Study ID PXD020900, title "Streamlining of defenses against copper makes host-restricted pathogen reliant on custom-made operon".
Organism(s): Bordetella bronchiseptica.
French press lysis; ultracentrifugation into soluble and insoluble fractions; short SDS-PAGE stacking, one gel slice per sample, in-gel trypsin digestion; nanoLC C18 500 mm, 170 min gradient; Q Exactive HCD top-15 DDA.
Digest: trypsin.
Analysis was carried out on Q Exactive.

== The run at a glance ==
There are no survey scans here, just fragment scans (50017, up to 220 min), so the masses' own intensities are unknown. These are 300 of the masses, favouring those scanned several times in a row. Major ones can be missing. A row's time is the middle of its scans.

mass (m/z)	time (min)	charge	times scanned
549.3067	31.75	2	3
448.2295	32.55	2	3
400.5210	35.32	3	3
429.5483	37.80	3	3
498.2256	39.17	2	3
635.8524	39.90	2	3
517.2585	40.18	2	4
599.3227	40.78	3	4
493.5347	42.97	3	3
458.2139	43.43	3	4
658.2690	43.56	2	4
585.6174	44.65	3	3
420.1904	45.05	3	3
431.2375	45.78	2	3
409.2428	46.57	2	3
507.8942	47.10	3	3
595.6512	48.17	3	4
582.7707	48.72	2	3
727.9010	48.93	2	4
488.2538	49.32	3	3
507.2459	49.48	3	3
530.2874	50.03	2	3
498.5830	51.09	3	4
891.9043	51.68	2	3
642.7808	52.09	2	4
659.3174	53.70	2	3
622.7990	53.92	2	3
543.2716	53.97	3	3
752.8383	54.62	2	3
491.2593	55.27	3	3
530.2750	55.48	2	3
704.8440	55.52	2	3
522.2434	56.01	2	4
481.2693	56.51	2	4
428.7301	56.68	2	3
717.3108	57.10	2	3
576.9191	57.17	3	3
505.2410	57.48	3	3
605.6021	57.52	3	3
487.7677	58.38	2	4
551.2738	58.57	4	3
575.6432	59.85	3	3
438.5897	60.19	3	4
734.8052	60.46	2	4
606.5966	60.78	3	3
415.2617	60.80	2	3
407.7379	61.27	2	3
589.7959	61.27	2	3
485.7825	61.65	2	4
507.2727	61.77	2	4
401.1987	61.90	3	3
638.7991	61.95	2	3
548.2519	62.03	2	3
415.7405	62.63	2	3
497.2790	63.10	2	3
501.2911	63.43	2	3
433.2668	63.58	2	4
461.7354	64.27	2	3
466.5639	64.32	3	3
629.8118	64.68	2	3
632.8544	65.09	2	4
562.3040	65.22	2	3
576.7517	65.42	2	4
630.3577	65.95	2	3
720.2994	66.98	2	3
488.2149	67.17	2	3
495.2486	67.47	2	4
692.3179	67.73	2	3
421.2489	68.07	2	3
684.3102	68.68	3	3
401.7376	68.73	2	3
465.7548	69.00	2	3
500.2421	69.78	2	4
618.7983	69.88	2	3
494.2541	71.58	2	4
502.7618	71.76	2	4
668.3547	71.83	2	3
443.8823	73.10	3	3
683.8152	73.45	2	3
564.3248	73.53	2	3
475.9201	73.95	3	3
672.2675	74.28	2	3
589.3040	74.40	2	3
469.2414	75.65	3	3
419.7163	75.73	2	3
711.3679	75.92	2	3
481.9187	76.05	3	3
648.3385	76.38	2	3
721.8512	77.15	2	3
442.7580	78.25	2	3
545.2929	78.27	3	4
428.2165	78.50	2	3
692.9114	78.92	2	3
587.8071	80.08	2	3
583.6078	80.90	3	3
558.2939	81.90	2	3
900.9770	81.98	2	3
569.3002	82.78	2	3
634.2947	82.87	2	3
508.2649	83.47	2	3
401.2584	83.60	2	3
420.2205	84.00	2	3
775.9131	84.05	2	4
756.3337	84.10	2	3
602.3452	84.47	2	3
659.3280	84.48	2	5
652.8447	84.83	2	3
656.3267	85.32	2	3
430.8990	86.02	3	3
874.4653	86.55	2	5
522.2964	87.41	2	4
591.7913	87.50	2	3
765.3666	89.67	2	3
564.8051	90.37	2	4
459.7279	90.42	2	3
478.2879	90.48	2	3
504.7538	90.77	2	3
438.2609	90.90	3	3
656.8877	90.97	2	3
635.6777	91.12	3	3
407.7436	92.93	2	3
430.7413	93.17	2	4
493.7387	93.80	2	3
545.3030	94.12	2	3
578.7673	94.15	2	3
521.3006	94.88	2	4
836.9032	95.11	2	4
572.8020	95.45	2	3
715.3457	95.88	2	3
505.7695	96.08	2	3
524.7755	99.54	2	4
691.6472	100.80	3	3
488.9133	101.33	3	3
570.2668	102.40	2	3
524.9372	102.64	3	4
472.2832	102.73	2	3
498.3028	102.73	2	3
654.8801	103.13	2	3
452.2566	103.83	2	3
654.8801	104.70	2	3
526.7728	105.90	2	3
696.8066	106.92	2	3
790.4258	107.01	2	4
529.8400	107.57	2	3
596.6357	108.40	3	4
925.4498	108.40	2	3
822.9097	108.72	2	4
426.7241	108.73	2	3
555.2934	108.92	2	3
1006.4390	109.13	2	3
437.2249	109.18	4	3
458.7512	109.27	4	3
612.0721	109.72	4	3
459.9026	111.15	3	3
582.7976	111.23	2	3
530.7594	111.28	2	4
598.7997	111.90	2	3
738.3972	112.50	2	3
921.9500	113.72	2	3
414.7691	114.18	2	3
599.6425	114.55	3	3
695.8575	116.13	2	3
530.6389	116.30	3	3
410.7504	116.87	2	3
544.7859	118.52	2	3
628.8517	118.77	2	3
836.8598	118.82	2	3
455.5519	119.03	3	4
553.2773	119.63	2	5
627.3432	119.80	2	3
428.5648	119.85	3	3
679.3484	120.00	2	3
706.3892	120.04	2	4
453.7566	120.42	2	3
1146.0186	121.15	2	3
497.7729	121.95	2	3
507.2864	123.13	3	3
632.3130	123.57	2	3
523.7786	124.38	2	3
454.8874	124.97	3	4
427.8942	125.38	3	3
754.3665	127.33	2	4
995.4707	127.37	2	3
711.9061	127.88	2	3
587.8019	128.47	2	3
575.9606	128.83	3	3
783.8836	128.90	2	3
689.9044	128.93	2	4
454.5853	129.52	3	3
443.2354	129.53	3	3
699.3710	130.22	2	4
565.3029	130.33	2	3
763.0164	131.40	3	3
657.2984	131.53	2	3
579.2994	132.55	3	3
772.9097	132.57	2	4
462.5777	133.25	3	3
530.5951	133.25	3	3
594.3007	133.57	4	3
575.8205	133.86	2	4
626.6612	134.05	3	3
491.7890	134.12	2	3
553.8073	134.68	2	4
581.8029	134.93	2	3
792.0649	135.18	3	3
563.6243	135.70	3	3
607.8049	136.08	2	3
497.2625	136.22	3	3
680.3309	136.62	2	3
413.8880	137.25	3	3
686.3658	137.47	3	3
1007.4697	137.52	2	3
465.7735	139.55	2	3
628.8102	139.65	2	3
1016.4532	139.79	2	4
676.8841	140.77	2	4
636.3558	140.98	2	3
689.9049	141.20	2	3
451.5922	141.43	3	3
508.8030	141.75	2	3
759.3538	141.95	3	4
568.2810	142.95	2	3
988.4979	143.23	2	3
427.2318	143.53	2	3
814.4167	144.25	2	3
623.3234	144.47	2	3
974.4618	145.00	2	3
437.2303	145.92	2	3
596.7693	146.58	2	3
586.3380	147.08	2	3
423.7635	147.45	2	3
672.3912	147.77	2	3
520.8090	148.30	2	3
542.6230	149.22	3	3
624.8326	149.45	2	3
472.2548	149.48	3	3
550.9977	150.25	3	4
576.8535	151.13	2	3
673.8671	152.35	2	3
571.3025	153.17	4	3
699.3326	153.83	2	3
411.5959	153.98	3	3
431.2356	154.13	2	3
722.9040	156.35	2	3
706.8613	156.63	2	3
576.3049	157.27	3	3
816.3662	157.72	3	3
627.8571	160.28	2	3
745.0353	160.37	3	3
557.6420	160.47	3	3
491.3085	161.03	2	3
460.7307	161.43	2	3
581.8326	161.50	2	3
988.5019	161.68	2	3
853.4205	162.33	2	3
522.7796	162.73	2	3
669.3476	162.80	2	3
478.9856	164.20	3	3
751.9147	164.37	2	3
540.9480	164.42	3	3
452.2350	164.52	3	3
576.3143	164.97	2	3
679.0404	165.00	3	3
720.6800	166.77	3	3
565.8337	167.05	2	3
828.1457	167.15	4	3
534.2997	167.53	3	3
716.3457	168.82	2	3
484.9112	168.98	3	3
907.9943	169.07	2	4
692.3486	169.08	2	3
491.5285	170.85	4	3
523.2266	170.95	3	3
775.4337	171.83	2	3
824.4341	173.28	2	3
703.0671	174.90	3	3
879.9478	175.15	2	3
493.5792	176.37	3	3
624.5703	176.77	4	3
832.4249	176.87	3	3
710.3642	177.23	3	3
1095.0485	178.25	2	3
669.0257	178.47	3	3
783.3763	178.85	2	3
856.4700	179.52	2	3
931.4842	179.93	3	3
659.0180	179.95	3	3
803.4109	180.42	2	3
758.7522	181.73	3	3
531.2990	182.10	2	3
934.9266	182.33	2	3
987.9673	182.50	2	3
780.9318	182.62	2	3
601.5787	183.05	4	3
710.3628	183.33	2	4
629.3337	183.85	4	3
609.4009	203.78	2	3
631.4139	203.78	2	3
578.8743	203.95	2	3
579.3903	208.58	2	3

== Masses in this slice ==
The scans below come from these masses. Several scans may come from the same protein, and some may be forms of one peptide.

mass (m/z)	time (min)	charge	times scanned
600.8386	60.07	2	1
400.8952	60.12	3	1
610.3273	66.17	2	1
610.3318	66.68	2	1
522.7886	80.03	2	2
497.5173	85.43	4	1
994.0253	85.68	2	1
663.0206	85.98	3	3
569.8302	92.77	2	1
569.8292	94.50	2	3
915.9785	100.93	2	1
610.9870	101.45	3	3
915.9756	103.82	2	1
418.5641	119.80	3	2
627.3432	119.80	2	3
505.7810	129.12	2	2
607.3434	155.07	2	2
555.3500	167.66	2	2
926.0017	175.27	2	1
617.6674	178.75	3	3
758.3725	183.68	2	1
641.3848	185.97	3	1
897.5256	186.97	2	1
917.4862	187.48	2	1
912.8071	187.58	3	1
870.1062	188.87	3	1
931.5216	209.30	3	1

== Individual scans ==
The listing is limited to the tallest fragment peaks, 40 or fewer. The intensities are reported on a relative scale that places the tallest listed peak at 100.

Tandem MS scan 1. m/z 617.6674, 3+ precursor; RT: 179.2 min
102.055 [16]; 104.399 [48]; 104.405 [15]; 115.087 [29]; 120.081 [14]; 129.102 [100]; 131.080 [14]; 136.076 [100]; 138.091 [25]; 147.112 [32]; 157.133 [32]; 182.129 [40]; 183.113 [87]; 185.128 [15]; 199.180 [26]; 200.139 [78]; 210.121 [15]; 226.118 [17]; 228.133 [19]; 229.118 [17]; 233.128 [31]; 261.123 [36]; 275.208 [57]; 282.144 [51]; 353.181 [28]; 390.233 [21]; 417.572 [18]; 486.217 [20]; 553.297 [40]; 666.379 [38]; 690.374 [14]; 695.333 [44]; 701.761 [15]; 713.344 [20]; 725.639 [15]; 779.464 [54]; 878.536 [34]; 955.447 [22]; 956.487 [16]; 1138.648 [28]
Explained peaks: 147.11 = y1 +K | 275.21 = y2 +K | 390.23 = y3 +D | 553.30 = y4 +Y | 666.38 = y5 +I | 779.46 = y6 +L | 878.54 = y7 +V | 1138.65 = y9 +PY | 228.13 = b2 +QV | 713.34 = b7 | 129.10 = y1-H2O | 210.12 = b2-H2O | 282.14 = b3-NH3 | 353.18 = b4-NH3 | 695.33 = b7-H2O | 955.45 = b9-H2O | 200.14 = a2 | 157.13 = int(AL-CO) | 185.13 = int(AL) | 229.12 = int(LD) | 233.13 = int(PY-CO) | 261.12 = int(PY) | 136.08 = immonium Y
Match: QVAALDDPYVLIYDKK (confidence 99%)
Protein: Chaperonin GroEL (groEL, Q7WNS4)

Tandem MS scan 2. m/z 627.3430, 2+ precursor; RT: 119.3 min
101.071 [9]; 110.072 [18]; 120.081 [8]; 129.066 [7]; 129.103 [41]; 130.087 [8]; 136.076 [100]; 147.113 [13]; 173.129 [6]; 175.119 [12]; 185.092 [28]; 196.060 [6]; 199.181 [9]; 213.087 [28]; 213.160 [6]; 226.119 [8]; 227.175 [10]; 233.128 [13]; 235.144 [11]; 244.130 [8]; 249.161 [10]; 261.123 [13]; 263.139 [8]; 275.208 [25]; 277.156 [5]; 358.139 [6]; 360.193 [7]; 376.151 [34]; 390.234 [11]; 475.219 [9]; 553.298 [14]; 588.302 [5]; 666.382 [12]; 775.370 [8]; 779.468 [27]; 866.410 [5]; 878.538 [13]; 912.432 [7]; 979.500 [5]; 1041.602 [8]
Compared with scan 1, the neutral mass is about 597.31 Da lighter. The peaks in common include that scan's y1, y2, y3, y4, y5, y6 and y7.
Explained peaks: 147.11 = y1 +K | 275.21 = y2 +K | 390.23 = y3 +D | 553.30 = y4 +Y | 666.38 = y5 +I | 779.47 = y6 +L | 878.54 = y7 +V | 1041.60 = y8 +Y | 213.09 = b2 +DP | 376.15 = b3 +Y | 475.22 = b4 +V | 588.30 = b5 +L | 129.10 = y1-H2O | 130.09 = y1-NH3 | 358.14 = b3-H2O | 185.09 = a2 | 199.18 = int(LI-CO) | 213.16 = int(VL) | 227.18 = int(LI) | 233.13 = int(PY-CO) | 235.14 = int(YV-CO) | 244.13 = int(DK) | 249.16 = int(IY-CO) | 261.12 = int(PY) | 263.14 = int(YV) | 277.16 = int(IY) | 360.19 = int(PYV) | 136.08 = immonium Y
Match: DPYVLIYDKK (confidence 99%)
Protein: Chaperonin GroEL (groEL, Q7WNS4)

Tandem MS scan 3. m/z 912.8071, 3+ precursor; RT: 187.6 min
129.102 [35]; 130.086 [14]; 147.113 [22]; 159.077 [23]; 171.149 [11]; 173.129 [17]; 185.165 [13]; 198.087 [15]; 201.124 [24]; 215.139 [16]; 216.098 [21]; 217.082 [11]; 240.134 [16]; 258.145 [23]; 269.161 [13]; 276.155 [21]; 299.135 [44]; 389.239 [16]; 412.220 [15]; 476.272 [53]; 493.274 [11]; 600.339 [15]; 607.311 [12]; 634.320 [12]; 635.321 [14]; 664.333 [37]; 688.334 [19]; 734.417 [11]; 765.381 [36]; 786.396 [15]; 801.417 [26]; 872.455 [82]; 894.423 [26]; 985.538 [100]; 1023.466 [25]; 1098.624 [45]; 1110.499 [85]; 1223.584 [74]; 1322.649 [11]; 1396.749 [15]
Explained peaks: 147.11 = y1 +K | 276.16 = y2 +E | 389.24 = y3 +L | 476.27 = y4 +S | 607.31 = y5 +M | 664.33 = y6 +G | 765.38 = y7 +T | 894.42 = y8 +E | 1023.47 = y9 +E | 1110.50 = y10 +S | 1223.58 = y11 +I | 1322.65 = y12 +V | 688.33 = b6 | 801.42 = b7 +I | 872.46 = b8 +A | 985.54 = b9 +I | 493.27 = b9²⁺ | 1098.62 = b10 +L | 600.34 = b11²⁺ +T | 129.10 = y1-H2O | 130.09 = y1-NH3 | 258.15 = y2-H2O | 1396.75 = b14-H2O | 159.08 = int(TG) | 173.13 = int(TV-CO) | 198.09 = int(TGG-H2O) | 201.12 = int(TV) | 215.14 = int(LT) | 216.10 = int(TGG) | 217.08 = int(SE)
Match: KAMLEDIAILTGGTVISEETGMSLEK (confidence 99%)
Protein: Chaperonin GroEL (groEL, Q7WNS4)

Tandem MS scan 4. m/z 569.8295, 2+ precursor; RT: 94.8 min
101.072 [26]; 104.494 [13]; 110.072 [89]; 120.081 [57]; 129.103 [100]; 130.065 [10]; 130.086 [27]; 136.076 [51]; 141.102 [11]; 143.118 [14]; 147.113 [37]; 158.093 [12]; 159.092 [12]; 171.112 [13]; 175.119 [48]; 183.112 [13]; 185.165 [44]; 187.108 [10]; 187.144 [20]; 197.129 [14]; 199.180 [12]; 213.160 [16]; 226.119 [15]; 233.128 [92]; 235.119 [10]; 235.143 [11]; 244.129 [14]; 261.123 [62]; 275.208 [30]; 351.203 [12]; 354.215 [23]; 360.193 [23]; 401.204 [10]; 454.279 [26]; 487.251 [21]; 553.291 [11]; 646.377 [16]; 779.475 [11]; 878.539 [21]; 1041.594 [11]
Against scan 2, this peptide measures about 115.03 Da lighter. Shared peaks include scan 2's y1, y2, y4, y6, y7 and y8. Shifted by that mass: that scan's b3 to 261.12 (b2 here), b4 to 360.19 (b3 here).
Explained peaks: 147.11 = y1 +K | 275.21 = y2 +K | 553.29 = y4 +YD | 779.48 = y6 +LI | 878.54 = y7 +V | 1041.59 = y8 +Y | 261.12 = b2 +PY | 360.19 = b3 +V | 129.10 = y1-H2O | 130.09 = y1-NH3 | 233.13 = a2 | 136.08 = immonium Y
Match: PYVLIYDKK (confidence 99%)
Protein: Chaperonin GroEL (groEL, Q7WNS4)

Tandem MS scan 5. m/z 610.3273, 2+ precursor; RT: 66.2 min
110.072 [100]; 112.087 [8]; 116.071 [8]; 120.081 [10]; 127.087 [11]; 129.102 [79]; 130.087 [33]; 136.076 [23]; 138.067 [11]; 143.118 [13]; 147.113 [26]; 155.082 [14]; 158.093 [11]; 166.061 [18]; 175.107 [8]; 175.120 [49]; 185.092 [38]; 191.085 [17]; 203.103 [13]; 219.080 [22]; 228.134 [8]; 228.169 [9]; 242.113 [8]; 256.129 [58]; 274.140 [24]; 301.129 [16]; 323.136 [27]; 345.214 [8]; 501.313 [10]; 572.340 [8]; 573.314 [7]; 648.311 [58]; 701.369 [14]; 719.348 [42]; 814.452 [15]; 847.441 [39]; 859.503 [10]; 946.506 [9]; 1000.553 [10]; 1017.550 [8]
Explained peaks: 175.12 = y1 +R | 648.31 = y6 | 719.35 = y7 +A | 847.44 = y8 +K | 946.51 = y9 +V | 1017.55 = y10 +A | 203.10 = b2 +TT | 274.14 = b3 +A | 572.34 = b6 +VKA | 158.09 = y1-NH3 | 185.09 = b2-H2O | 256.13 = b3-H2O | 175.11 = a2 | 127.09 = int(PG-CO) | 155.08 = int(PG) | 228.17 = int(VK) | 112.09 = immonium R-NH3 | 120.08 = immonium F
Match: TTAVKAPGFGDR (confidence 99%)
Protein: Chaperonin GroEL (groEL, Q7WNS4)
Another precursor seems to contribute: M[+15.9949]ASVLQQGNVR (2+), giving 219.08 = b2 | 573.31 = y5 | 701.37 = y6 | 814.45 = y7 | 1000.55 = y9

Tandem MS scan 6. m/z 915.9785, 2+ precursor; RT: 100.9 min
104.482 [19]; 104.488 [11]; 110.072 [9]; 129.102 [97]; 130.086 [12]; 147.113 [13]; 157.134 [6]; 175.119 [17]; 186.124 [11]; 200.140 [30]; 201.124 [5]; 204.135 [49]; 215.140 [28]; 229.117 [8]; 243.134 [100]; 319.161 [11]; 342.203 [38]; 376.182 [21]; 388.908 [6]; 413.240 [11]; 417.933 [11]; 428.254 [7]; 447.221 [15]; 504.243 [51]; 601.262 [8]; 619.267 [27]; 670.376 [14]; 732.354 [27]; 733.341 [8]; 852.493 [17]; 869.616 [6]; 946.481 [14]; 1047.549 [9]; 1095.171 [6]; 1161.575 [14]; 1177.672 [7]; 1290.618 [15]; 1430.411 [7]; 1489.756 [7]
Explained peaks: 147.11 = y1 +K | 204.14 = y2 +G | 319.16 = y3 +D | 376.18 = y4 +G | 447.22 = y5 +A | 504.24 = y6 +G | 619.27 = y7 +D | 732.35 = y8 +I | 946.48 = y10 +TI | 1161.58 = y12 +NT | 1290.62 = y13 +E | 1489.76 = y15 +AK | 243.13 = b2 +IE | 342.20 = b3 +V | 413.24 = b4 +A | 670.38 = b6 +KE | 129.10 = y1-H2O | 130.09 = y1-NH3 | 186.12 = y2-H2O | 601.26 = y7-H2O | 215.14 = a2 | 200.14 = int(AK) | 201.12 = int(EV-CO) | 229.12 = int(EV) | 428.25 = int(EVAK)
Match: IEVAKENTTIIDGAGDGK (confidence 99%)
Protein: Chaperonin GroEL (groEL, Q7WNS4)

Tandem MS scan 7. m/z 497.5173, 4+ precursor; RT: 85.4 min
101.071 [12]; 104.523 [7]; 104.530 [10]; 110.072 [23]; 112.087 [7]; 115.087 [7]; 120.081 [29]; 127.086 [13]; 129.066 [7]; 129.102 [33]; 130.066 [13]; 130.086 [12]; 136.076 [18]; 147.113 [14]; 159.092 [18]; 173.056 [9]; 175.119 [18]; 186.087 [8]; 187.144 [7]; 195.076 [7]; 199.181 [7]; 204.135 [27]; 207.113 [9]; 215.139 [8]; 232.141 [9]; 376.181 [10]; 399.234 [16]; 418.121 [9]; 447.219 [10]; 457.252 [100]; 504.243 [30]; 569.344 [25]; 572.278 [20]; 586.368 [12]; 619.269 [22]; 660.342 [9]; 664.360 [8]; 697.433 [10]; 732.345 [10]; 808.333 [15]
Against scan 6, the neutral mass is about 156.10 Da heavier. Recurring here: scan 6's y1, y2, y4, y5, y6, y7 and y8. Shifted by that mass: that scan's b2 to 399.23 (b3 here), b4 to 569.34 (b5 here).
Explained peaks: 147.11 = y1 +K | 204.14 = y2 +G | 376.18 = y4 +GD | 447.22 = y5 +A | 504.24 = y6 +G | 619.27 = y7 +D | 732.35 = y8 +I | 399.23 = b3 +RIE | 569.34 = b5 +VA | 697.43 = b6 +K | 129.10 = y1-H2O | 130.09 = y1-NH3 | 572.28 = y12-H2O²⁺ | 127.09 = b2-NH3²⁺ | 186.09 = int(GAG) | 112.09 = immonium R-NH3
Match: RIEVAKENTTIIDGAGDGK (confidence 99%)
Protein: Chaperonin GroEL (groEL, Q7WNS4)

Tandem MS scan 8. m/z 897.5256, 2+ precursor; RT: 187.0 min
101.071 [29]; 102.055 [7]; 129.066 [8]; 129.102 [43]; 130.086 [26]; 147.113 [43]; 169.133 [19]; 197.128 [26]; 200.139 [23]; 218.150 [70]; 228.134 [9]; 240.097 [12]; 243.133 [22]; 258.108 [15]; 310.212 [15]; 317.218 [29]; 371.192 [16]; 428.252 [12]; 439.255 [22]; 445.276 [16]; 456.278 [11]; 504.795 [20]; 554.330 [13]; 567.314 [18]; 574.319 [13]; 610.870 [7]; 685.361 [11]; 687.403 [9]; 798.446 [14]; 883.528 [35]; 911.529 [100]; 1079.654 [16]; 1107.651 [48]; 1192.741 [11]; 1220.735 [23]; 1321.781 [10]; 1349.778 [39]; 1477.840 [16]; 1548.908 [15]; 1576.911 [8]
Explained peaks: 147.11 = y1 +K | 218.15 = y2 +A | 317.22 = y3 +V | 445.28 = y4 +Q | 574.32 = y5 +E | 687.40 = y6 +L | 883.53 = y8 +PV | 685.36 = b6 | 798.45 = b7 +L | 911.53 = b8 +L | 504.80 = b9²⁺ +P | 1107.65 = b10 +V | 554.33 = b10²⁺ | 1220.74 = b11 +L | 610.87 = b11²⁺ | 1349.78 = b12 +E | 1477.84 = b13 +Q | 1576.91 = b14 +V | 129.10 = y1-H2O | 130.09 = y1-NH3 | 200.14 = y2-H2O | 428.25 = y4-NH3 | 1079.65 = a10 | 1192.74 = a11 | 1321.78 = a12 | 1548.91 = a14 | 169.13 = int(PV-CO) | 197.13 = int(PV) | 228.13 = int(NI) | 240.10 = int(EQ-H2O) | 243.13 = int(LE) | 258.11 = int(EQ) | 310.21 = int(LPV) | 371.19 = int(LEQ) | 439.26 = int(DLLP) | 567.31 = int(PVLEQ) | 101.07 = immonium Q | 102.06 = immonium E
Match: VSNIRDLLPVLEQVAK (confidence 99%)
Protein: Chaperonin GroEL (groEL, Q7WNS4)

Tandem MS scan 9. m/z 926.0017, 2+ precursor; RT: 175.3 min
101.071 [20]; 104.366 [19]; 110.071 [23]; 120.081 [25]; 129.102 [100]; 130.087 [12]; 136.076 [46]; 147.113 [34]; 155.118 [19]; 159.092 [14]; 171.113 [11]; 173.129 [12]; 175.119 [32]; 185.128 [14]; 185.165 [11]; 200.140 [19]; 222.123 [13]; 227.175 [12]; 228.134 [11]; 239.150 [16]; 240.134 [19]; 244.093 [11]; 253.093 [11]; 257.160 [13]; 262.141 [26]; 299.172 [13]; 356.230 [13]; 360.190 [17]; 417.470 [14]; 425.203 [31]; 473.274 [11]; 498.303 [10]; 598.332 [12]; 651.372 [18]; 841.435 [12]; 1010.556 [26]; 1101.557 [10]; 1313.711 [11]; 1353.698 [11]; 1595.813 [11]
Explained peaks: 147.11 = y1 +K | 262.14 = y2 +D | 425.20 = y3 +Y | 651.37 = y5 +LI | 1010.56 = y8 +PYV | 1353.70 = y11 +LDD | 257.16 = b2 +KQ | 356.23 = b3 +V | 498.30 = b5 +AA | 841.44 = b8 +LDD | 1101.56 = b10 +PY | 1313.71 = b12 +VL | 129.10 = y1-H2O | 130.09 = y1-NH3 | 239.15 = b2-H2O | 240.13 = b2-NH3 | 171.11 = int(VA) | 185.13 = int(AL) | 200.14 = int(QV-CO) | 227.18 = int(LI) | 228.13 = int(QV) | 299.17 = int(QVA) | 360.19 = int(PYV) | 473.27 = int(PYVL) | 101.07 = immonium Q | 136.08 = immonium Y
Match: KQVAALDDPYVLIYDK (confidence 99%)
Protein: Chaperonin GroEL (groEL, Q7WNS4)

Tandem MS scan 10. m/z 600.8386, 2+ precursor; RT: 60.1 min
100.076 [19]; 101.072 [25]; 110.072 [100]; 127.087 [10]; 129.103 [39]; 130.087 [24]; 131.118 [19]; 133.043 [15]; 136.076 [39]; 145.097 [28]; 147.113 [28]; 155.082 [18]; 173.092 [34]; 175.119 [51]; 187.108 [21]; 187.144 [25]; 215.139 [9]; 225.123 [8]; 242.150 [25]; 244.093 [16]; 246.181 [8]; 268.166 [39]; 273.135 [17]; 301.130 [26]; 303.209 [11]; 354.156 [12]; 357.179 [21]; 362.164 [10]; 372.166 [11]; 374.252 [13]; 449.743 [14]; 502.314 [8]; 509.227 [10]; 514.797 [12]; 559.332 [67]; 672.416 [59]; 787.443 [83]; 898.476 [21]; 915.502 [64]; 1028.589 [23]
Explained peaks: 175.12 = y1 +R | 374.25 = y3 +AK | 502.31 = y4 +Q | 559.33 = y5 +G | 672.42 = y6 +L | 787.44 = y7 +D | 915.50 = y8 +Q | 1028.59 = y9 +L | 514.80 = y9²⁺ | 173.09 = b2 +AT | 449.74 = y8-NH3²⁺ | 155.08 = b2-H2O | 268.17 = b3-H2O | 145.10 = a2 | 187.14 = int(TL-CO) | 215.14 = int(TL) | 242.15 = int(LQ) | 244.09 = int(QD) | 357.18 = int(LQD) | 101.07 = immonium Q
Match: ATLQDLGQAKR (confidence 99%)
Protein: Chaperonin GroEL (groEL, Q7WNS4)

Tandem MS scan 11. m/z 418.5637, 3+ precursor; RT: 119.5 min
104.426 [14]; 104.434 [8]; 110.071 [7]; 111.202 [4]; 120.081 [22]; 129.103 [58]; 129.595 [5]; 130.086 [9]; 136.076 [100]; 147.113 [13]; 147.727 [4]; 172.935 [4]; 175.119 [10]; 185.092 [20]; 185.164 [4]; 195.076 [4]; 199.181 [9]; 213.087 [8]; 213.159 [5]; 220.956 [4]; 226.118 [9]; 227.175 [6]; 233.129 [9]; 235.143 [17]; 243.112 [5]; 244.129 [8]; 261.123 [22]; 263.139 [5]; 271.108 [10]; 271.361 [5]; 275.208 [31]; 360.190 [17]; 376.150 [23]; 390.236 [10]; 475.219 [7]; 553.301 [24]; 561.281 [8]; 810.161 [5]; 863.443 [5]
Same neutral mass as scan 2, in a different charge state and at about the same time. The peaks in common include scan 2's b2, b3, b4, y1, y2, y3 and y4.
Explained peaks: 147.11 = y1 +K | 275.21 = y2 +K | 390.24 = y3 +D | 553.30 = y4 +Y | 213.09 = b2 +DP | 376.15 = b3 +Y | 475.22 = b4 +V | 129.10 = y1-H2O | 130.09 = y1-NH3 | 129.60 = y2-NH3²⁺ | 195.08 = b2-H2O | 185.09 = a2 | 185.16 = int(VL-CO) | 199.18 = int(LI-CO) | 213.16 = int(VL) | 227.18 = int(LI) | 233.13 = int(PY-CO) | 235.14 = int(YV-CO) | 244.13 = int(DK) | 261.12 = int(PY) | 263.14 = int(YV) | 360.19 = int(PYV) | 136.08 = immonium Y
Match: DPYVLIYDKK (confidence 99%)
Protein: Chaperonin GroEL (groEL, Q7WNS4)

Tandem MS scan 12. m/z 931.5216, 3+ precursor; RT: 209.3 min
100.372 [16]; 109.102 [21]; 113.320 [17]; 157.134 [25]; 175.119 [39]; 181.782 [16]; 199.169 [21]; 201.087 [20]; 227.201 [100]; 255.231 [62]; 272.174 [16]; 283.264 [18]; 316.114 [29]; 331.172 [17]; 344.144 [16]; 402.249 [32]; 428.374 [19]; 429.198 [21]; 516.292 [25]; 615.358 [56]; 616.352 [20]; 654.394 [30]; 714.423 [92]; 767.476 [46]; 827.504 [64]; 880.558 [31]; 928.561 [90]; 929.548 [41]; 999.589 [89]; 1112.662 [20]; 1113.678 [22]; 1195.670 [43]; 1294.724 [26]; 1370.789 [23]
Explained peaks: 175.12 = y1 +R | 402.25 = y3 +NI | 516.29 = y4 +N | 615.36 = y5 +V | 714.42 = y6 +V | 827.50 = y7 +L | 928.56 = y8 +T | 999.59 = y9 +A | 1112.66 = y10 +L | 331.17 = b3 +SSR | 654.39 = b6 +PLL | 767.48 = b7 +I | 880.56 = b8 +I | 1195.67 = b11 +AED | 1294.72 = b12 +V | 201.09 = int(AE) | 316.11 = int(AED) | 344.14 = int(EDV) | 429.20 = int(IAED)
Match: SSRPLLIIAEDVEGEALATLVVNNIR (confidence 99%)
Protein: Chaperonin GroEL (groEL, Q7WNS4)

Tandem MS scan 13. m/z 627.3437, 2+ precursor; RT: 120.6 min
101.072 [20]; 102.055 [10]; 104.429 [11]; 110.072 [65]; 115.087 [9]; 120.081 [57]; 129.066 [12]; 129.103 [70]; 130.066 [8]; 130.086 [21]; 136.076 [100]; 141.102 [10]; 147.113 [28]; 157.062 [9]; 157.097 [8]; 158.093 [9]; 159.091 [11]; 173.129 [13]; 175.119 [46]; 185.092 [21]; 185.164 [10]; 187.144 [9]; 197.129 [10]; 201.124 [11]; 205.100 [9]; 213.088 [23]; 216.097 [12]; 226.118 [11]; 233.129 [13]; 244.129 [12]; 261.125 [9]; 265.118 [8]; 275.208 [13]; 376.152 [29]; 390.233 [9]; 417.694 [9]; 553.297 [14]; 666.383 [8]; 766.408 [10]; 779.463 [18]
The same precursor as scan 2. Shared peaks include that scan's b2, b3, y1, y2, y3, y4, y5 and y6.
Explained peaks: 147.11 = y1 +K | 275.21 = y2 +K | 390.23 = y3 +D | 553.30 = y4 +Y | 666.38 = y5 +I | 779.46 = y6 +L | 213.09 = b2 +DP | 376.15 = b3 +Y | 129.10 = y1-H2O | 130.09 = y1-NH3 | 185.09 = a2 | 136.08 = immonium Y
Match: DPYVLIYDKK (confidence 99%)
Protein: Chaperonin GroEL (groEL, Q7WNS4)

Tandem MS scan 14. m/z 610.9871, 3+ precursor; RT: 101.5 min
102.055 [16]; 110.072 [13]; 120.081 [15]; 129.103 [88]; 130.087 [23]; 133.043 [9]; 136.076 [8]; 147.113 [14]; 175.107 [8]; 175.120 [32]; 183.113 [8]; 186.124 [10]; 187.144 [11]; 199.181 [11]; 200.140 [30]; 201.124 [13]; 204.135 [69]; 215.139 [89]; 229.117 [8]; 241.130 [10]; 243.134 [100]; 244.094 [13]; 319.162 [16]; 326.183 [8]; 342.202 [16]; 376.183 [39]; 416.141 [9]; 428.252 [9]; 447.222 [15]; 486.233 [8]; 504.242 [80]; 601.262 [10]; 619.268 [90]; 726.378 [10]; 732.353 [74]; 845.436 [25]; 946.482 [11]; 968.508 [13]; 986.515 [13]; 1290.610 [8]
Same neutral mass as scan 6, at another charge. Recurring here: that scan's y3, y4, y5, y6, y7, y8, y10 and y13.
Explained peaks: 147.11 = y1 +K | 204.14 = y2 +G | 319.16 = y3 +D | 376.18 = y4 +G | 447.22 = y5 +A | 504.24 = y6 +G | 619.27 = y7 +D | 732.35 = y8 +I | 845.44 = y9 +I | 946.48 = y10 +T | 1290.61 = y13 +ENT | 243.13 = b2 +IE | 342.20 = b3 +V | 986.52 = b9 | 129.10 = y1-H2O | 130.09 = y1-NH3 | 186.12 = y2-H2O | 486.23 = y6-H2O | 601.26 = y7-H2O | 968.51 = b9-H2O | 215.14 = a2 | 200.14 = int(AK) | 201.12 = int(EV-CO) | 229.12 = int(EV) | 244.09 = int(EN) | 428.25 = int(EVAK) | 102.06 = immonium E
Match: IEVAKENTTIIDGAGDGK (confidence 99%)
Protein: Chaperonin GroEL (groEL, Q7WNS4)

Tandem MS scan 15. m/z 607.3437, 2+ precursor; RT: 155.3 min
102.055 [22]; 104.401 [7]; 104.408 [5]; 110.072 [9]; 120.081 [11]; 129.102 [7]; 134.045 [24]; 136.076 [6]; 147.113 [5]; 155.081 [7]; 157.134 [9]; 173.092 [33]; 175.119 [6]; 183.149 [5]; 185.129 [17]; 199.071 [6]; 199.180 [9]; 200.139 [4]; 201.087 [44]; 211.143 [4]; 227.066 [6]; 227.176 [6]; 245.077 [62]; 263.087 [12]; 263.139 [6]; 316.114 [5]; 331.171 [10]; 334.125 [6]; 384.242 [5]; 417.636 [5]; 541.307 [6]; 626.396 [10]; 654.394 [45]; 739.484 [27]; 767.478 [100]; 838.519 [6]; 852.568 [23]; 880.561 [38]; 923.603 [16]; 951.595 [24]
Relative to scan 12, this peptide measures about 1578.87 Da lighter. The peaks in common include that scan's b3, b6, b7 and b8.
Explained peaks: 134.05 = y1 +D | 263.09 = y2 +E | 334.13 = y3 +A | 331.17 = b3 +SSR | 541.31 = b5 +PL | 654.39 = b6 +L | 767.48 = b7 +I | 384.24 = b7²⁺ | 880.56 = b8 +I | 951.60 = b9 +A | 245.08 = y2-H2O | 316.11 = y3-H2O | 626.40 = a6 | 739.48 = a7 | 852.57 = a8 | 923.60 = a9 | 157.13 = int(IA-CO) | 173.09 = int(AE-CO) | 183.15 = int(PL-CO) | 185.13 = int(IA) | 199.18 = int(LL-CO) | 201.09 = int(AE) | 211.14 = int(PL) | 227.18 = int(LL) | 102.06 = immonium E
Match: SSRPLLIIAED (confidence 99%)
Protein: Chaperonin GroEL (groEL, Q7WNS4)

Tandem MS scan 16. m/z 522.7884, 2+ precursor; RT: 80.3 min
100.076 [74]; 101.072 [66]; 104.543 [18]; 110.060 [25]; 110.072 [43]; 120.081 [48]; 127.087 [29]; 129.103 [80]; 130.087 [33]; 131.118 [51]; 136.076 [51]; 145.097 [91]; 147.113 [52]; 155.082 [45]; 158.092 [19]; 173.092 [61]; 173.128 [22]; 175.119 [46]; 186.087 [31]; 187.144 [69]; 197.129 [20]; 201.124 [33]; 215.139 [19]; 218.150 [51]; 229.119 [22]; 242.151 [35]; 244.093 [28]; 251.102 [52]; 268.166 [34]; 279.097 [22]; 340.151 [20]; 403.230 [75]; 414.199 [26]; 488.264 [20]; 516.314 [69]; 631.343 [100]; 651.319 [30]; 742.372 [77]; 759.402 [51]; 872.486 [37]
Against scan 10, this peptide measures about 156.10 Da lighter. Shared peaks include scan 10's b2. Moved by the same mass: scan 10's y3 to 218.15 (y2 here), y5 to 403.23 (y4 here), y6 to 516.31 (y5 here), y7 to 631.34 (y6 here), y8 to 759.40 (y7 here).
Explained peaks: 147.11 = y1 +K | 218.15 = y2 +A | 403.23 = y4 +GQ | 516.31 = y5 +L | 631.34 = y6 +D | 759.40 = y7 +Q | 872.49 = y8 +L | 173.09 = b2 +AT | 129.10 = y1-H2O | 130.09 = y1-NH3 | 201.12 = y2-NH3 | 742.37 = y7-NH3 | 155.08 = b2-H2O | 268.17 = b3-H2O | 145.10 = a2 | 158.09 = int(GQ-CO) | 186.09 = int(GQ) | 187.14 = int(TL-CO) | 197.13 = int(TL-H2O) | 215.14 = int(TL) | 229.12 = int(DL) | 242.15 = int(LQ) | 244.09 = int(QD) | 414.20 = int(QDLG) | 101.07 = immonium Q
Match: ATLQDLGQAK (confidence 99%)
Protein: Chaperonin GroEL (groEL, Q7WNS4)

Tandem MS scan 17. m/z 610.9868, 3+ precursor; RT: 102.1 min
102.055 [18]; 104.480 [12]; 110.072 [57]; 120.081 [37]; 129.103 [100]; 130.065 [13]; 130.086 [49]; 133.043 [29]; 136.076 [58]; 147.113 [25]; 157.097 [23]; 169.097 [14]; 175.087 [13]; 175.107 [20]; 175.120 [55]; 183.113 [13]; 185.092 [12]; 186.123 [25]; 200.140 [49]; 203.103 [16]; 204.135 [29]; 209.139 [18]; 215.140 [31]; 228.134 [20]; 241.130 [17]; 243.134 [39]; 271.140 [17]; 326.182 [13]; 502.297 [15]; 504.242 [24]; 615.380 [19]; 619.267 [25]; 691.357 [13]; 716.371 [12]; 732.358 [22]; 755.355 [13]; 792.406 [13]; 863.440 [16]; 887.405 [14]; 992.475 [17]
Same precursor as scan 14. Recurring here: that scan's b2, y1, y2, y6, y7 and y8.
Explained peaks: 147.11 = y1 +K | 204.14 = y2 +G | 504.24 = y6 | 619.27 = y7 +D | 732.36 = y8 +I | 243.13 = b2 +IE | 129.10 = y1-H2O | 130.09 = y1-NH3 | 186.12 = y2-H2O | 215.14 = a2 | 102.06 = immonium E
Match: IEVAKENTTIIDGAGDGK (confidence 90%)
Protein: Chaperonin GroEL (groEL, Q7WNS4)

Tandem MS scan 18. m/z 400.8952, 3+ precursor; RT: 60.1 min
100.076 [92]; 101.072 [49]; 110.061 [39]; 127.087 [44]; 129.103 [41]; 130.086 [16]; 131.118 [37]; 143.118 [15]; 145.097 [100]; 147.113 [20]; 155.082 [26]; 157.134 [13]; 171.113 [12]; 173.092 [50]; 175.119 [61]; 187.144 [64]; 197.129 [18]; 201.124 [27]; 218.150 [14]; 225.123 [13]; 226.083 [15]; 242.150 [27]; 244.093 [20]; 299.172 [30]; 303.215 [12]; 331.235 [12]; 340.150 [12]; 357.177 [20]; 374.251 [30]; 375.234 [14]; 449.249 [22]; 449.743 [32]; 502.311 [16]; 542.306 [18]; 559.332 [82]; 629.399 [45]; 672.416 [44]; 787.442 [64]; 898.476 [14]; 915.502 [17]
The same neutral mass as scan 10, in a different charge state and at about the same time. Shared peaks include that scan's b2, y1, y3, y4, y5, y6, y7 and y8.
Explained peaks: 175.12 = y1 +R | 303.22 = y2 +K | 374.25 = y3 +A | 502.31 = y4 +Q | 559.33 = y5 +G | 672.42 = y6 +L | 787.44 = y7 +D | 915.50 = y8 +Q | 173.09 = b2 +AT | 542.31 = y5-NH3 | 449.25 = y8-H2O²⁺ | 449.74 = y8-NH3²⁺ | 155.08 = b2-H2O | 145.10 = a2 | 143.12 = int(LG-CO) | 171.11 = int(LG) | 242.15 = int(LQ) | 244.09 = int(QD) | 299.17 = int(LGQ) | 357.18 = int(LQD) | 101.07 = immonium Q
Match: ATLQDLGQAKR (confidence 99%)
Protein: Chaperonin GroEL (groEL, Q7WNS4)

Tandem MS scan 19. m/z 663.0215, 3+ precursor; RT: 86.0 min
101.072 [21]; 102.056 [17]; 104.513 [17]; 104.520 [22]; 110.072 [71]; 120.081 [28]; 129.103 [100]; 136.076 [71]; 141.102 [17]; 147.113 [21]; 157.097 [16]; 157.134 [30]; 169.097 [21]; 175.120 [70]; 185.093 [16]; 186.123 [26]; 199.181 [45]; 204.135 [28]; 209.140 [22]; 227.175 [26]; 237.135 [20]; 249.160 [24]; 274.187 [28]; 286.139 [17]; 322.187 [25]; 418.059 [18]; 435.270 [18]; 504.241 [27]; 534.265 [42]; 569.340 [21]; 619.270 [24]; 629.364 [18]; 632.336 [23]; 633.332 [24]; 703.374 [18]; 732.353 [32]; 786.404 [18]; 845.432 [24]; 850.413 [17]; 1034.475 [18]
Same neutral mass as scan 7, at another charge. Recurring here: that scan's b5, y1, y2, y6, y7 and y8.
Explained peaks: 147.11 = y1 +K | 204.14 = y2 +G | 504.24 = y6 | 619.27 = y7 +D | 732.35 = y8 +I | 845.43 = y9 +I | 569.34 = b5 | 129.10 = y1-H2O | 186.12 = y2-H2O | 786.40 = y16-NH3²⁺ | 102.06 = immonium E
Match: RIEVAKENTTIIDGAGDGK (confidence 90%)
Protein: Chaperonin GroEL (groEL, Q7WNS4)

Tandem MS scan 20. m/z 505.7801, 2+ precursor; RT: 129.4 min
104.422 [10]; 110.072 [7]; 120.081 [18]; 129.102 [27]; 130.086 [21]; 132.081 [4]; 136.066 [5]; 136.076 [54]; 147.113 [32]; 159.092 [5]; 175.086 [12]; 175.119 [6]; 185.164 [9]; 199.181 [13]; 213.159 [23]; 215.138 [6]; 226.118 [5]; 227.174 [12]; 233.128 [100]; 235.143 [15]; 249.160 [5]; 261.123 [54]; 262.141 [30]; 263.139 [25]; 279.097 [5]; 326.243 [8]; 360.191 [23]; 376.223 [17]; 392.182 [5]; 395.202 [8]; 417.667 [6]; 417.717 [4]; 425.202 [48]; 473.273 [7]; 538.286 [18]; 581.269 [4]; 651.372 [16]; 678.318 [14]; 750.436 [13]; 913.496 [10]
Compared with scan 4, the neutral mass is about 128.10 Da lighter. Shared peaks include scan 4's b2, b3 and y1. Moved by the same mass: scan 4's y4 to 425.20 (y3 here), y6 to 651.37 (y5 here), y7 to 750.44 (y6 here), y8 to 913.50 (y7 here).
Explained peaks: 147.11 = y1 +K | 262.14 = y2 +D | 425.20 = y3 +Y | 538.29 = y4 +I | 651.37 = y5 +L | 750.44 = y6 +V | 913.50 = y7 +Y | 261.12 = b2 +PY | 360.19 = b3 +V | 473.27 = b4 +L | 129.10 = y1-H2O | 130.09 = y1-NH3 | 233.13 = a2 | 185.16 = int(VL-CO) | 199.18 = int(LI-CO) | 213.16 = int(VL) | 227.17 = int(LI) | 235.14 = int(YV-CO) | 263.14 = int(YV) | 279.10 = int(YD) | 326.24 = int(VLI) | 376.22 = int(YVL) | 392.18 = int(IYD) | 136.08 = immonium Y
Match: PYVLIYDK (confidence 99%)
Protein: Chaperonin GroEL (groEL, Q7WNS4)

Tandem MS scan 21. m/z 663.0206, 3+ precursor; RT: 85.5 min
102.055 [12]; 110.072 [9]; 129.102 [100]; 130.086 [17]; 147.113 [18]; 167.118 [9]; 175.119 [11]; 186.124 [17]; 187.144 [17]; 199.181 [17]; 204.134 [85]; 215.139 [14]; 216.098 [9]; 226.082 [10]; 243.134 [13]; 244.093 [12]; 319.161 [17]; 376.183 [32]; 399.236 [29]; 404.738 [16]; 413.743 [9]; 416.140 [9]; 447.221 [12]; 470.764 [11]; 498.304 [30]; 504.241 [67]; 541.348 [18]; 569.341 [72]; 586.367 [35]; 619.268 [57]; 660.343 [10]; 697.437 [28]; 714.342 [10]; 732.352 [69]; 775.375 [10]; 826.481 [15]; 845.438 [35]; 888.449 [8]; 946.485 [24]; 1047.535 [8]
Same neutral mass as scan 7, at another charge and at about the same time. Shared peaks include that scan's b6, y1, y2, y4, y5, y6, y7 and y8.
Explained peaks: 147.11 = y1 +K | 204.13 = y2 +G | 319.16 = y3 +D | 376.18 = y4 +G | 447.22 = y5 +A | 504.24 = y6 +G | 619.27 = y7 +D | 732.35 = y8 +I | 845.44 = y9 +I | 946.49 = y10 +T | 1047.54 = y11 +T | 399.24 = b3 +RIE | 498.30 = b4 +V | 569.34 = b5 +A | 697.44 = b6 +K | 826.48 = b7 +E | 413.74 = b7²⁺ | 470.76 = b8²⁺ +N | 129.10 = y1-H2O | 130.09 = y1-NH3 | 186.12 = y2-H2O | 714.34 = y8-H2O | 404.74 = b7-H2O²⁺ | 541.35 = a5 | 187.14 = int(TI-CO) | 215.14 = int(TI) | 216.10 = int(NT) | 226.08 = int(EN-H2O) | 243.13 = int(IE) | 244.09 = int(EN) | 102.06 = immonium E
Match: RIEVAKENTTIIDGAGDGK (confidence 99%)
Protein: Chaperonin GroEL (groEL, Q7WNS4)

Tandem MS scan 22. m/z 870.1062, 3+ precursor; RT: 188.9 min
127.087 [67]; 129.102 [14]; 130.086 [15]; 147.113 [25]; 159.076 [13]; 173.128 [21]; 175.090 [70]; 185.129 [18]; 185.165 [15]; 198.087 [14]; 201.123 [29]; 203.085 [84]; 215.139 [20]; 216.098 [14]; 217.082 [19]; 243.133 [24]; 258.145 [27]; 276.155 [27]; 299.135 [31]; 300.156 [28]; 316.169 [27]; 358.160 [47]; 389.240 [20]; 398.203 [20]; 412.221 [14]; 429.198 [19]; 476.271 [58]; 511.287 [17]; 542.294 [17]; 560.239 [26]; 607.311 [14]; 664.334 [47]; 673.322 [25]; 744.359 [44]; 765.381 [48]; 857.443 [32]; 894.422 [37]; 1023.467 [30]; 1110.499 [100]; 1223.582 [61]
Relative to scan 3, this peptide measures about 128.10 Da lighter. Shared peaks include that scan's y4, y5, y6, y7, y8, y9, y10 and y11. Moved by the same mass: scan 3's b6 to 560.24 (b5 here), b7 to 673.32 (b6 here), b8 to 744.36 (b7 here), b9 to 857.44 (b8 here).
Explained peaks: 147.11 = y1 +K | 276.16 = y2 +E | 389.24 = y3 +L | 476.27 = y4 +S | 607.31 = y5 +M | 664.33 = y6 +G | 765.38 = y7 +T | 894.42 = y8 +E | 1023.47 = y9 +E | 1110.50 = y10 +S | 1223.58 = y11 +I | 203.09 = b2 +AM | 316.17 = b3 +L | 560.24 = b5 +ED | 673.32 = b6 +I | 744.36 = b7 +A | 857.44 = b8 +I | 129.10 = y1-H2O | 130.09 = y1-NH3 | 258.15 = y2-H2O | 175.09 = a2 | 159.08 = int(TG) | 173.13 = int(TV-CO) | 185.13 = int(IA) | 198.09 = int(TGG-H2O) | 201.12 = int(TV) | 215.14 = int(LT) | 216.10 = int(TGG) | 217.08 = int(SE) | 243.13 = int(LE) | 300.16 = int(DIA) | 358.16 = int(LED) | 429.20 = int(EDIA)
Match: AMLEDIAILTGGTVISEETGMSLEK (confidence 99%)
Protein: Chaperonin GroEL (groEL, Q7WNS4)

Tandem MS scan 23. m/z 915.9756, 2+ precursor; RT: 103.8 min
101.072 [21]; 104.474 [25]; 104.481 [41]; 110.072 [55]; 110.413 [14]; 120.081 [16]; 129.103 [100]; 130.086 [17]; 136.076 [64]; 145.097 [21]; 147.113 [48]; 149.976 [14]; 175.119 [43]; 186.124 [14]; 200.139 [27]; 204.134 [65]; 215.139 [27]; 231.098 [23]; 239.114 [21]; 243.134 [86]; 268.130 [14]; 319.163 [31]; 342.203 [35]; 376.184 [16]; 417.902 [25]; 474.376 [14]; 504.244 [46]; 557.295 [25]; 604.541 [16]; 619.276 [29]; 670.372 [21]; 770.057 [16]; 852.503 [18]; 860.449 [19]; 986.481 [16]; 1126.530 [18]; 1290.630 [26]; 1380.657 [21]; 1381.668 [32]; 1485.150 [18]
Same neutral mass as scan 17, in a different charge state, but 2 min later. The peaks in common include scan 17's b2, y1, y2, y6 and y7.
Explained peaks: 147.11 = y1 +K | 204.13 = y2 +G | 319.16 = y3 +D | 376.18 = y4 +G | 504.24 = y6 +GA | 619.28 = y7 +D | 1290.63 = y13 | 243.13 = b2 +IE | 342.20 = b3 +V | 670.37 = b6 +AKE | 129.10 = y1-H2O | 130.09 = y1-NH3 | 186.12 = y2-H2O | 215.14 = a2
Match: IEVAKENTTIIDGAGDGK (confidence 99%)
Protein: Chaperonin GroEL (groEL, Q7WNS4)

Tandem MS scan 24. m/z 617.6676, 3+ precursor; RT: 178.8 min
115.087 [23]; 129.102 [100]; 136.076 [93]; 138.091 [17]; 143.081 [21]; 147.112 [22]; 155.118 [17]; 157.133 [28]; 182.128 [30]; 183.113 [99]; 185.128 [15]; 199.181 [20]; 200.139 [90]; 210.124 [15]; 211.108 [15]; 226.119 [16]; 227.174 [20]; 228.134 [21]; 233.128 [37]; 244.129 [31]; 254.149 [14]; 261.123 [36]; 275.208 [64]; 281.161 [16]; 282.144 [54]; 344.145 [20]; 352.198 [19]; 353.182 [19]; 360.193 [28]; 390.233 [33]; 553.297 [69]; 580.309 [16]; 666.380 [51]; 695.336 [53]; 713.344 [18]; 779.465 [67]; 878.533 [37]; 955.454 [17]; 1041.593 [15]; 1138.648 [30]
Same precursor as scan 1. Recurring here: that scan's y1, y2, y3, y4, y5, y6, y7 and y9.
Explained peaks: 147.11 = y1 +K | 275.21 = y2 +K | 390.23 = y3 +D | 553.30 = y4 +Y | 666.38 = y5 +I | 779.47 = y6 +L | 878.53 = y7 +V | 1041.59 = y8 +Y | 1138.65 = y9 +P | 228.13 = b2 +QV | 713.34 = b7 | 129.10 = y1-H2O | 210.12 = b2-H2O | 211.11 = b2-NH3 | 281.16 = b3-H2O | 282.14 = b3-NH3 | 352.20 = b4-H2O | 353.18 = b4-NH3 | 580.31 = b6-H2O | 695.34 = b7-H2O | 955.45 = b9-H2O | 200.14 = a2 | 115.09 = int(AA-CO) | 143.08 = int(AA) | 157.13 = int(AL-CO) | 185.13 = int(AL) | 199.18 = int(LI-CO) | 227.17 = int(LI) | 233.13 = int(PY-CO) | 244.13 = int(DK) | 261.12 = int(PY) | 344.15 = int(LDD) | 360.19 = int(PYV) | 136.08 = immonium Y
Match: QVAALDDPYVLIYDKK (confidence 99%)
Protein: Chaperonin GroEL (groEL, Q7WNS4)

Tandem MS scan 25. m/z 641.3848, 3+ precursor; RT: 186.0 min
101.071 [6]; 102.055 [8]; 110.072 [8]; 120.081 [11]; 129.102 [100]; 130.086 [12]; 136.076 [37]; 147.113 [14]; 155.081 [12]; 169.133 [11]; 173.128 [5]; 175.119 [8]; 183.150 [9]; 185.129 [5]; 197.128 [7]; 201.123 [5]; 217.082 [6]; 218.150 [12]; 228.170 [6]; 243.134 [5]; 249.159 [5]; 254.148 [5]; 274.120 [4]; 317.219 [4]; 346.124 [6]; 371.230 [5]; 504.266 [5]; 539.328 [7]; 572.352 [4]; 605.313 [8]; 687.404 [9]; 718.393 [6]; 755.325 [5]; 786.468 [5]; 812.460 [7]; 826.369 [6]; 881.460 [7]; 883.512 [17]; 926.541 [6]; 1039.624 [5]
Relative to scan 8, this peptide measures about 128.10 Da heavier. Shared peaks include scan 8's y1, y2, y3, y6 and y8. Shifted by that mass: that scan's b7 to 926.54 (b8 here), b8 to 1039.62 (b9 here).
Explained peaks: 147.11 = y1 +K | 218.15 = y2 +A | 317.22 = y3 +V | 687.40 = y6 +LEQ | 786.47 = y7 +V | 883.51 = y8 +P | 228.17 = b2 +KV | 926.54 = b8 | 1039.62 = b9 +L | 129.10 = y1-H2O | 130.09 = y1-NH3 | 201.12 = y2-NH3 | 101.07 = immonium Q | 102.06 = immonium E
Match: KVSNIRDLLPVLEQVAK (confidence 99%)
Protein: Chaperonin GroEL (groEL, Q7WNS4)

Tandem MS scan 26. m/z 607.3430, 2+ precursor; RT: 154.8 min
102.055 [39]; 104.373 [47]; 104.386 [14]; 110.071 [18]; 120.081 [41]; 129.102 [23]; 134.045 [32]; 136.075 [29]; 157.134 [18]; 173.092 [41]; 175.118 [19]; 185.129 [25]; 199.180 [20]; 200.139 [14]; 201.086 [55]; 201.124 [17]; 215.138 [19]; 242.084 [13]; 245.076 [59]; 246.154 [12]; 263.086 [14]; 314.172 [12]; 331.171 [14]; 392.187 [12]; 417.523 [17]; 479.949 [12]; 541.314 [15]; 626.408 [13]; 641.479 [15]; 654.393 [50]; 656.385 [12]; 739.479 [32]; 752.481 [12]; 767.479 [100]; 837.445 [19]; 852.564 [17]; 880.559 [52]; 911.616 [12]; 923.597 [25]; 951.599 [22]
The same precursor as scan 15. Recurring here: scan 15's b3, b5, b6, b7, b8, b9, y1 and y2.
Explained peaks: 134.05 = y1 +D | 263.09 = y2 +E | 331.17 = b3 +SSR | 541.31 = b5 +PL | 654.39 = b6 +L | 767.48 = b7 +I | 880.56 = b8 +I | 951.60 = b9 +A | 245.08 = y2-H2O | 739.48 = a7 | 852.56 = a8 | 923.60 = a9 | 314.17 = int(IAE) | 102.06 = immonium E
Match: SSRPLLIIAED (confidence 99%)
Protein: Chaperonin GroEL (groEL, Q7WNS4)

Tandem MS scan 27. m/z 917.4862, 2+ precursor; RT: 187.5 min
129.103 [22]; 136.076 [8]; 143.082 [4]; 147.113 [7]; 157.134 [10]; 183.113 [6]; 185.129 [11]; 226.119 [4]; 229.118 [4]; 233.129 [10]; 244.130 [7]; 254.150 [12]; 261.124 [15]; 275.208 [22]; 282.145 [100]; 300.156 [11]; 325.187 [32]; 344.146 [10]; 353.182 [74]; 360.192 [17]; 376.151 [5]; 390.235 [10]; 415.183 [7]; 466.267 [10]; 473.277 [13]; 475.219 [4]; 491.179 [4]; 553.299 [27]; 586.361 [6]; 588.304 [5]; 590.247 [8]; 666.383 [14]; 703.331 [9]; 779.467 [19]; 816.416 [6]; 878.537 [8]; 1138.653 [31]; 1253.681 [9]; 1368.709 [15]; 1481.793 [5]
Compared with scan 1, this peptide measures about 17.02 Da lighter. The peaks in common include scan 1's y1, y2, y3, y4, y5, y6, y7 and y9.
Explained peaks: 147.11 = y1 +K | 275.21 = y2 +K | 390.24 = y3 +D | 553.30 = y4 +Y | 666.38 = y5 +I | 779.47 = y6 +L | 878.54 = y7 +V | 1138.65 = y9 +PY | 1253.68 = y10 +D | 1368.71 = y11 +D | 1481.79 = y12 +L | 282.15 = b3 +[-17.0265]-QVA | 353.18 = b4 +A | 466.27 = b5 +L | 129.10 = y1-H2O | 183.11 = a2 | 254.15 = a3 | 325.19 = a4 | 143.08 = int(AA) | 157.13 = int(AL-CO) | 185.13 = int(AL) | 229.12 = int(LD) | 233.13 = int(PY-CO) | 244.13 = int(DK) | 261.12 = int(PY) | 300.16 = int(ALD) | 344.15 = int(LDD) | 360.19 = int(PYV) | 376.15 = int(DPY) | 415.18 = int(ALDD) | 473.28 = int(PYVL) | 475.22 = int(DPYV) | 491.18 = int(DDPY) | 586.36 = int(PYVLI) | 136.08 = immonium Y
Match: [-17.0265]-QVAALDDPYVLIYDKK (confidence 99%)
Protein: Chaperonin GroEL (groEL, Q7WNS4)

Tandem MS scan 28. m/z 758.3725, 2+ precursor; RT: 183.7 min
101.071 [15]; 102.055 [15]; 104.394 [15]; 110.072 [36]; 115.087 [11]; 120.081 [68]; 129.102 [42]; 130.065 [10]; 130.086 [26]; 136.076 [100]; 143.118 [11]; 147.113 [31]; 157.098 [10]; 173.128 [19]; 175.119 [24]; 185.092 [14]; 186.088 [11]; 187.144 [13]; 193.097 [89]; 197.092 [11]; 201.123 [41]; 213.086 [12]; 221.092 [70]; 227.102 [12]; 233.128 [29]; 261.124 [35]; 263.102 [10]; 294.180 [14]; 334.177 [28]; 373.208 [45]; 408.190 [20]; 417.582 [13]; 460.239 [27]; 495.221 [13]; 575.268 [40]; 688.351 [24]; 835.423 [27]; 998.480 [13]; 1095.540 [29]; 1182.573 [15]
Explained peaks: 147.11 = y1 +K | 373.21 = y3 +PE | 460.24 = y4 +S | 575.27 = y5 +N[+0.9840] | 688.35 = y6 +I | 835.42 = y7 +F | 998.48 = y8 +Y | 1095.54 = y9 +P | 1182.57 = y10 +S | 221.09 = b2 +GY | 334.18 = b3 +L | 129.10 = y1-H2O | 130.09 = y1-NH3 | 193.10 = a2 | 157.10 = int(SP-CO) | 173.13 = int(LS-CO) | 185.09 = int(SP) | 201.12 = int(LS) | 227.10 = int(PE) | 233.13 = int(PY-CO) | 261.12 = int(PY) | 408.19 = int(PYF) | 495.22 = int(SPYF) | 102.06 = immonium E | 120.08 = immonium F | 136.08 = immonium Y
Match: GYLSPYFIN[+0.9840]SPEK (confidence 99%)
Protein: Chaperonin GroEL (groEL, Q7WNS4)

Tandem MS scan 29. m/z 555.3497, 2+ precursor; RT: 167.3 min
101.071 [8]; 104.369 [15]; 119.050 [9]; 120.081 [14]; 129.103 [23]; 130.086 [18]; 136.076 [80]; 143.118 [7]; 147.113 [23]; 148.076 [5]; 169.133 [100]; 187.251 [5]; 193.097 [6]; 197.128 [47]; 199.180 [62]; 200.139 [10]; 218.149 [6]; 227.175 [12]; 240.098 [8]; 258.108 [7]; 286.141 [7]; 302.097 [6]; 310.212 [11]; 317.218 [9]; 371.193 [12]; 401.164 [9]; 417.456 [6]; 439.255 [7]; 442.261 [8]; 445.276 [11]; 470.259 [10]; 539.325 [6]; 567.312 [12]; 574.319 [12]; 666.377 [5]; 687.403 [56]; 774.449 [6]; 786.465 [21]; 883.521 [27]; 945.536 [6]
Compared with scan 8, this peptide measures about 684.35 Da lighter. Recurring here: that scan's y1, y2, y3, y4, y5, y6 and y8. Shifted by that mass: scan 8's b8 to 227.18 (b2 here).
Explained peaks: 147.11 = y1 +K | 218.15 = y2 +A | 317.22 = y3 +V | 445.28 = y4 +Q | 574.32 = y5 +E | 687.40 = y6 +L | 786.47 = y7 +V | 883.52 = y8 +P | 442.26 = y8²⁺ | 227.18 = b2 +LL | 129.10 = y1-H2O | 130.09 = y1-NH3 | 200.14 = y2-H2O | 199.18 = a2 | 310.21 = int(LPV) | 371.19 = int(LEQ) | 439.26 = int(PVLE) | 470.26 = int(VLEQ) | 567.31 = int(PVLEQ) | 666.38 = int(PVLEQV) | 101.07 = immonium Q
Match: LLPVLEQVAK (confidence 99%)
Protein: Chaperonin GroEL (groEL, Q7WNS4)

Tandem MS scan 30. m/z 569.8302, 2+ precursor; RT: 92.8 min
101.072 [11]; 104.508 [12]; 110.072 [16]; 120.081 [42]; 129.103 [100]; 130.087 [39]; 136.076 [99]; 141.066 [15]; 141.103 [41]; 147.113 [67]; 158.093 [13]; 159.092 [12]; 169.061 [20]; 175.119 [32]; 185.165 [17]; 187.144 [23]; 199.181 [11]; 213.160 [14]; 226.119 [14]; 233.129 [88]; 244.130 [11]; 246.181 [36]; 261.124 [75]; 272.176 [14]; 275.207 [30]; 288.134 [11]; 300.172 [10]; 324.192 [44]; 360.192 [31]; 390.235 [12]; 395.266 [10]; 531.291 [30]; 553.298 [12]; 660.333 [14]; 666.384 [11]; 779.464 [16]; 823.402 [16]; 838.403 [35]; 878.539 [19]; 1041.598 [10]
Same precursor as scan 4, but 2 min earlier. Shared peaks include scan 4's b2, b3, y1, y2, y4, y6, y7 and y8.
Explained peaks: 147.11 = y1 +K | 275.21 = y2 +K | 390.24 = y3 +D | 553.30 = y4 +Y | 666.38 = y5 +I | 779.46 = y6 +L | 878.54 = y7 +V | 1041.60 = y8 +Y | 261.12 = b2 +PY | 360.19 = b3 +V | 129.10 = y1-H2O | 130.09 = y1-NH3 | 233.13 = a2 | 185.17 = int(VL-CO) | 213.16 = int(VL) | 244.13 = int(DK) | 136.08 = immonium Y
Match: PYVLIYDKK (confidence 99%)
Protein: Chaperonin GroEL (groEL, Q7WNS4)

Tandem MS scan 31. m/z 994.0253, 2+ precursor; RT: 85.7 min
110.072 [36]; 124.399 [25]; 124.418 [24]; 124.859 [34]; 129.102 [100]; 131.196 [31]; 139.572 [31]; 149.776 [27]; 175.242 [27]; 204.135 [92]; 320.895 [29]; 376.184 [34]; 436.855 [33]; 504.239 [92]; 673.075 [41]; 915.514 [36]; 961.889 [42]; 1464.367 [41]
The same neutral mass as scan 21, in a different charge state and at about the same time. Recurring here: scan 21's y2, y4 and y6.
Explained peaks: 204.14 = y2 +GK | 376.18 = y4 +GD | 504.24 = y6 +GA | 129.10 = y1-H2O
Match: RIEVAKENTTIIDGAGDGK (confidence 60%); else something unlisted (confidence 40%)
Protein: Chaperonin GroEL (groEL, Q7WNS4), if the peptide is right

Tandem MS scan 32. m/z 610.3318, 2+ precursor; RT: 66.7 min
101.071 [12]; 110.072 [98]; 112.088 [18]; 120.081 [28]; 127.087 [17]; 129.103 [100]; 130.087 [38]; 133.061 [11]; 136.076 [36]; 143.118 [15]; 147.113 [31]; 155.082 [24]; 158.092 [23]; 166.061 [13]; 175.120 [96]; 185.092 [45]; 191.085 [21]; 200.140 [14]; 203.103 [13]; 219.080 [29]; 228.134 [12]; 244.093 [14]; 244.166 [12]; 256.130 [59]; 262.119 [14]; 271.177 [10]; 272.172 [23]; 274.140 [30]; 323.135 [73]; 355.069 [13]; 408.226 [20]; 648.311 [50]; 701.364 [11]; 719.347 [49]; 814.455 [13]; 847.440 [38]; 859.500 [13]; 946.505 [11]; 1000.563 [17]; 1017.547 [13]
The same precursor as scan 5. Recurring here: scan 5's b2, b3, y1, y6, y7, y8, y9 and y10.
Explained peaks: 175.12 = y1 +R | 648.31 = y6 | 719.35 = y7 +A | 847.44 = y8 +K | 946.51 = y9 +V | 1017.55 = y10 +A | 203.10 = b2 +TT | 274.14 = b3 +A | 158.09 = y1-NH3 | 185.09 = b2-H2O | 256.13 = b3-H2O | 262.12 = int(GFG) | 112.09 = immonium R-NH3 | 120.08 = immonium F
Match: TTAVKAPGFGDR (confidence 90%)
Protein: Chaperonin GroEL (groEL, Q7WNS4)

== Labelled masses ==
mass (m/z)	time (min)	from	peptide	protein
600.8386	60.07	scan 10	ATLQDLGQAKR	groEL
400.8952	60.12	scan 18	ATLQDLGQAKR	groEL
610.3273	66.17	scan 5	TTAVKAPGFGDR	groEL
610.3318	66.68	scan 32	TTAVKAPGFGDR	groEL
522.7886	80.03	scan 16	ATLQDLGQAK	groEL
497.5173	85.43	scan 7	RIEVAKENTTIIDGAGDGK	groEL
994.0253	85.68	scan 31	RIEVAKENTTIIDGAGDGK (uncertain)	groEL, if the peptide is right
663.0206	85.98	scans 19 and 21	RIEVAKENTTIIDGAGDGK	groEL
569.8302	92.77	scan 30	PYVLIYDKK	groEL
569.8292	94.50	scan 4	PYVLIYDKK	groEL
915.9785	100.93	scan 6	IEVAKENTTIIDGAGDGK	groEL
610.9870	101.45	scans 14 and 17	IEVAKENTTIIDGAGDGK	groEL
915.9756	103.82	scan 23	IEVAKENTTIIDGAGDGK	groEL
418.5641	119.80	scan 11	DPYVLIYDKK	groEL
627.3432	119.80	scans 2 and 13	DPYVLIYDKK	groEL
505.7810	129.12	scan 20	PYVLIYDK	groEL
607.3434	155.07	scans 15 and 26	SSRPLLIIAED	groEL
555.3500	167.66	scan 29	LLPVLEQVAK	groEL
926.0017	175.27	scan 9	KQVAALDDPYVLIYDK	groEL
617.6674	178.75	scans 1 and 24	QVAALDDPYVLIYDKK	groEL
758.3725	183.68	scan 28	GYLSPYFIN[+0.9840]SPEK	groEL
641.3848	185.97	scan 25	KVSNIRDLLPVLEQVAK	groEL
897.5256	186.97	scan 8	VSNIRDLLPVLEQVAK	groEL
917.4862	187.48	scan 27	[-17.0265]-QVAALDDPYVLIYDKK	groEL
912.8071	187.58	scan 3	KAMLEDIAILTGGTVISEETGMSLEK	groEL
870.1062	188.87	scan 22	AMLEDIAILTGGTVISEETGMSLEK	groEL
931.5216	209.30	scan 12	SSRPLLIIAEDVEGEALATLVVNNIR	groEL

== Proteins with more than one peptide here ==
- Scans 1, 2, 3, 4, 5, 6, 7, 8, 9, 10, 11, 12, 13, 14, 15, 16, 17, 18, 19, 20, 21, 22, 23, 24, 25, 26, 27, 28, 29, 30 and 32: 18 peptides of Chaperonin GroEL (groEL, Q7WNS4). These scans cover residues 198-268, 273-284 and 286-340 of its 547 residues. Scan 31 may belong here too.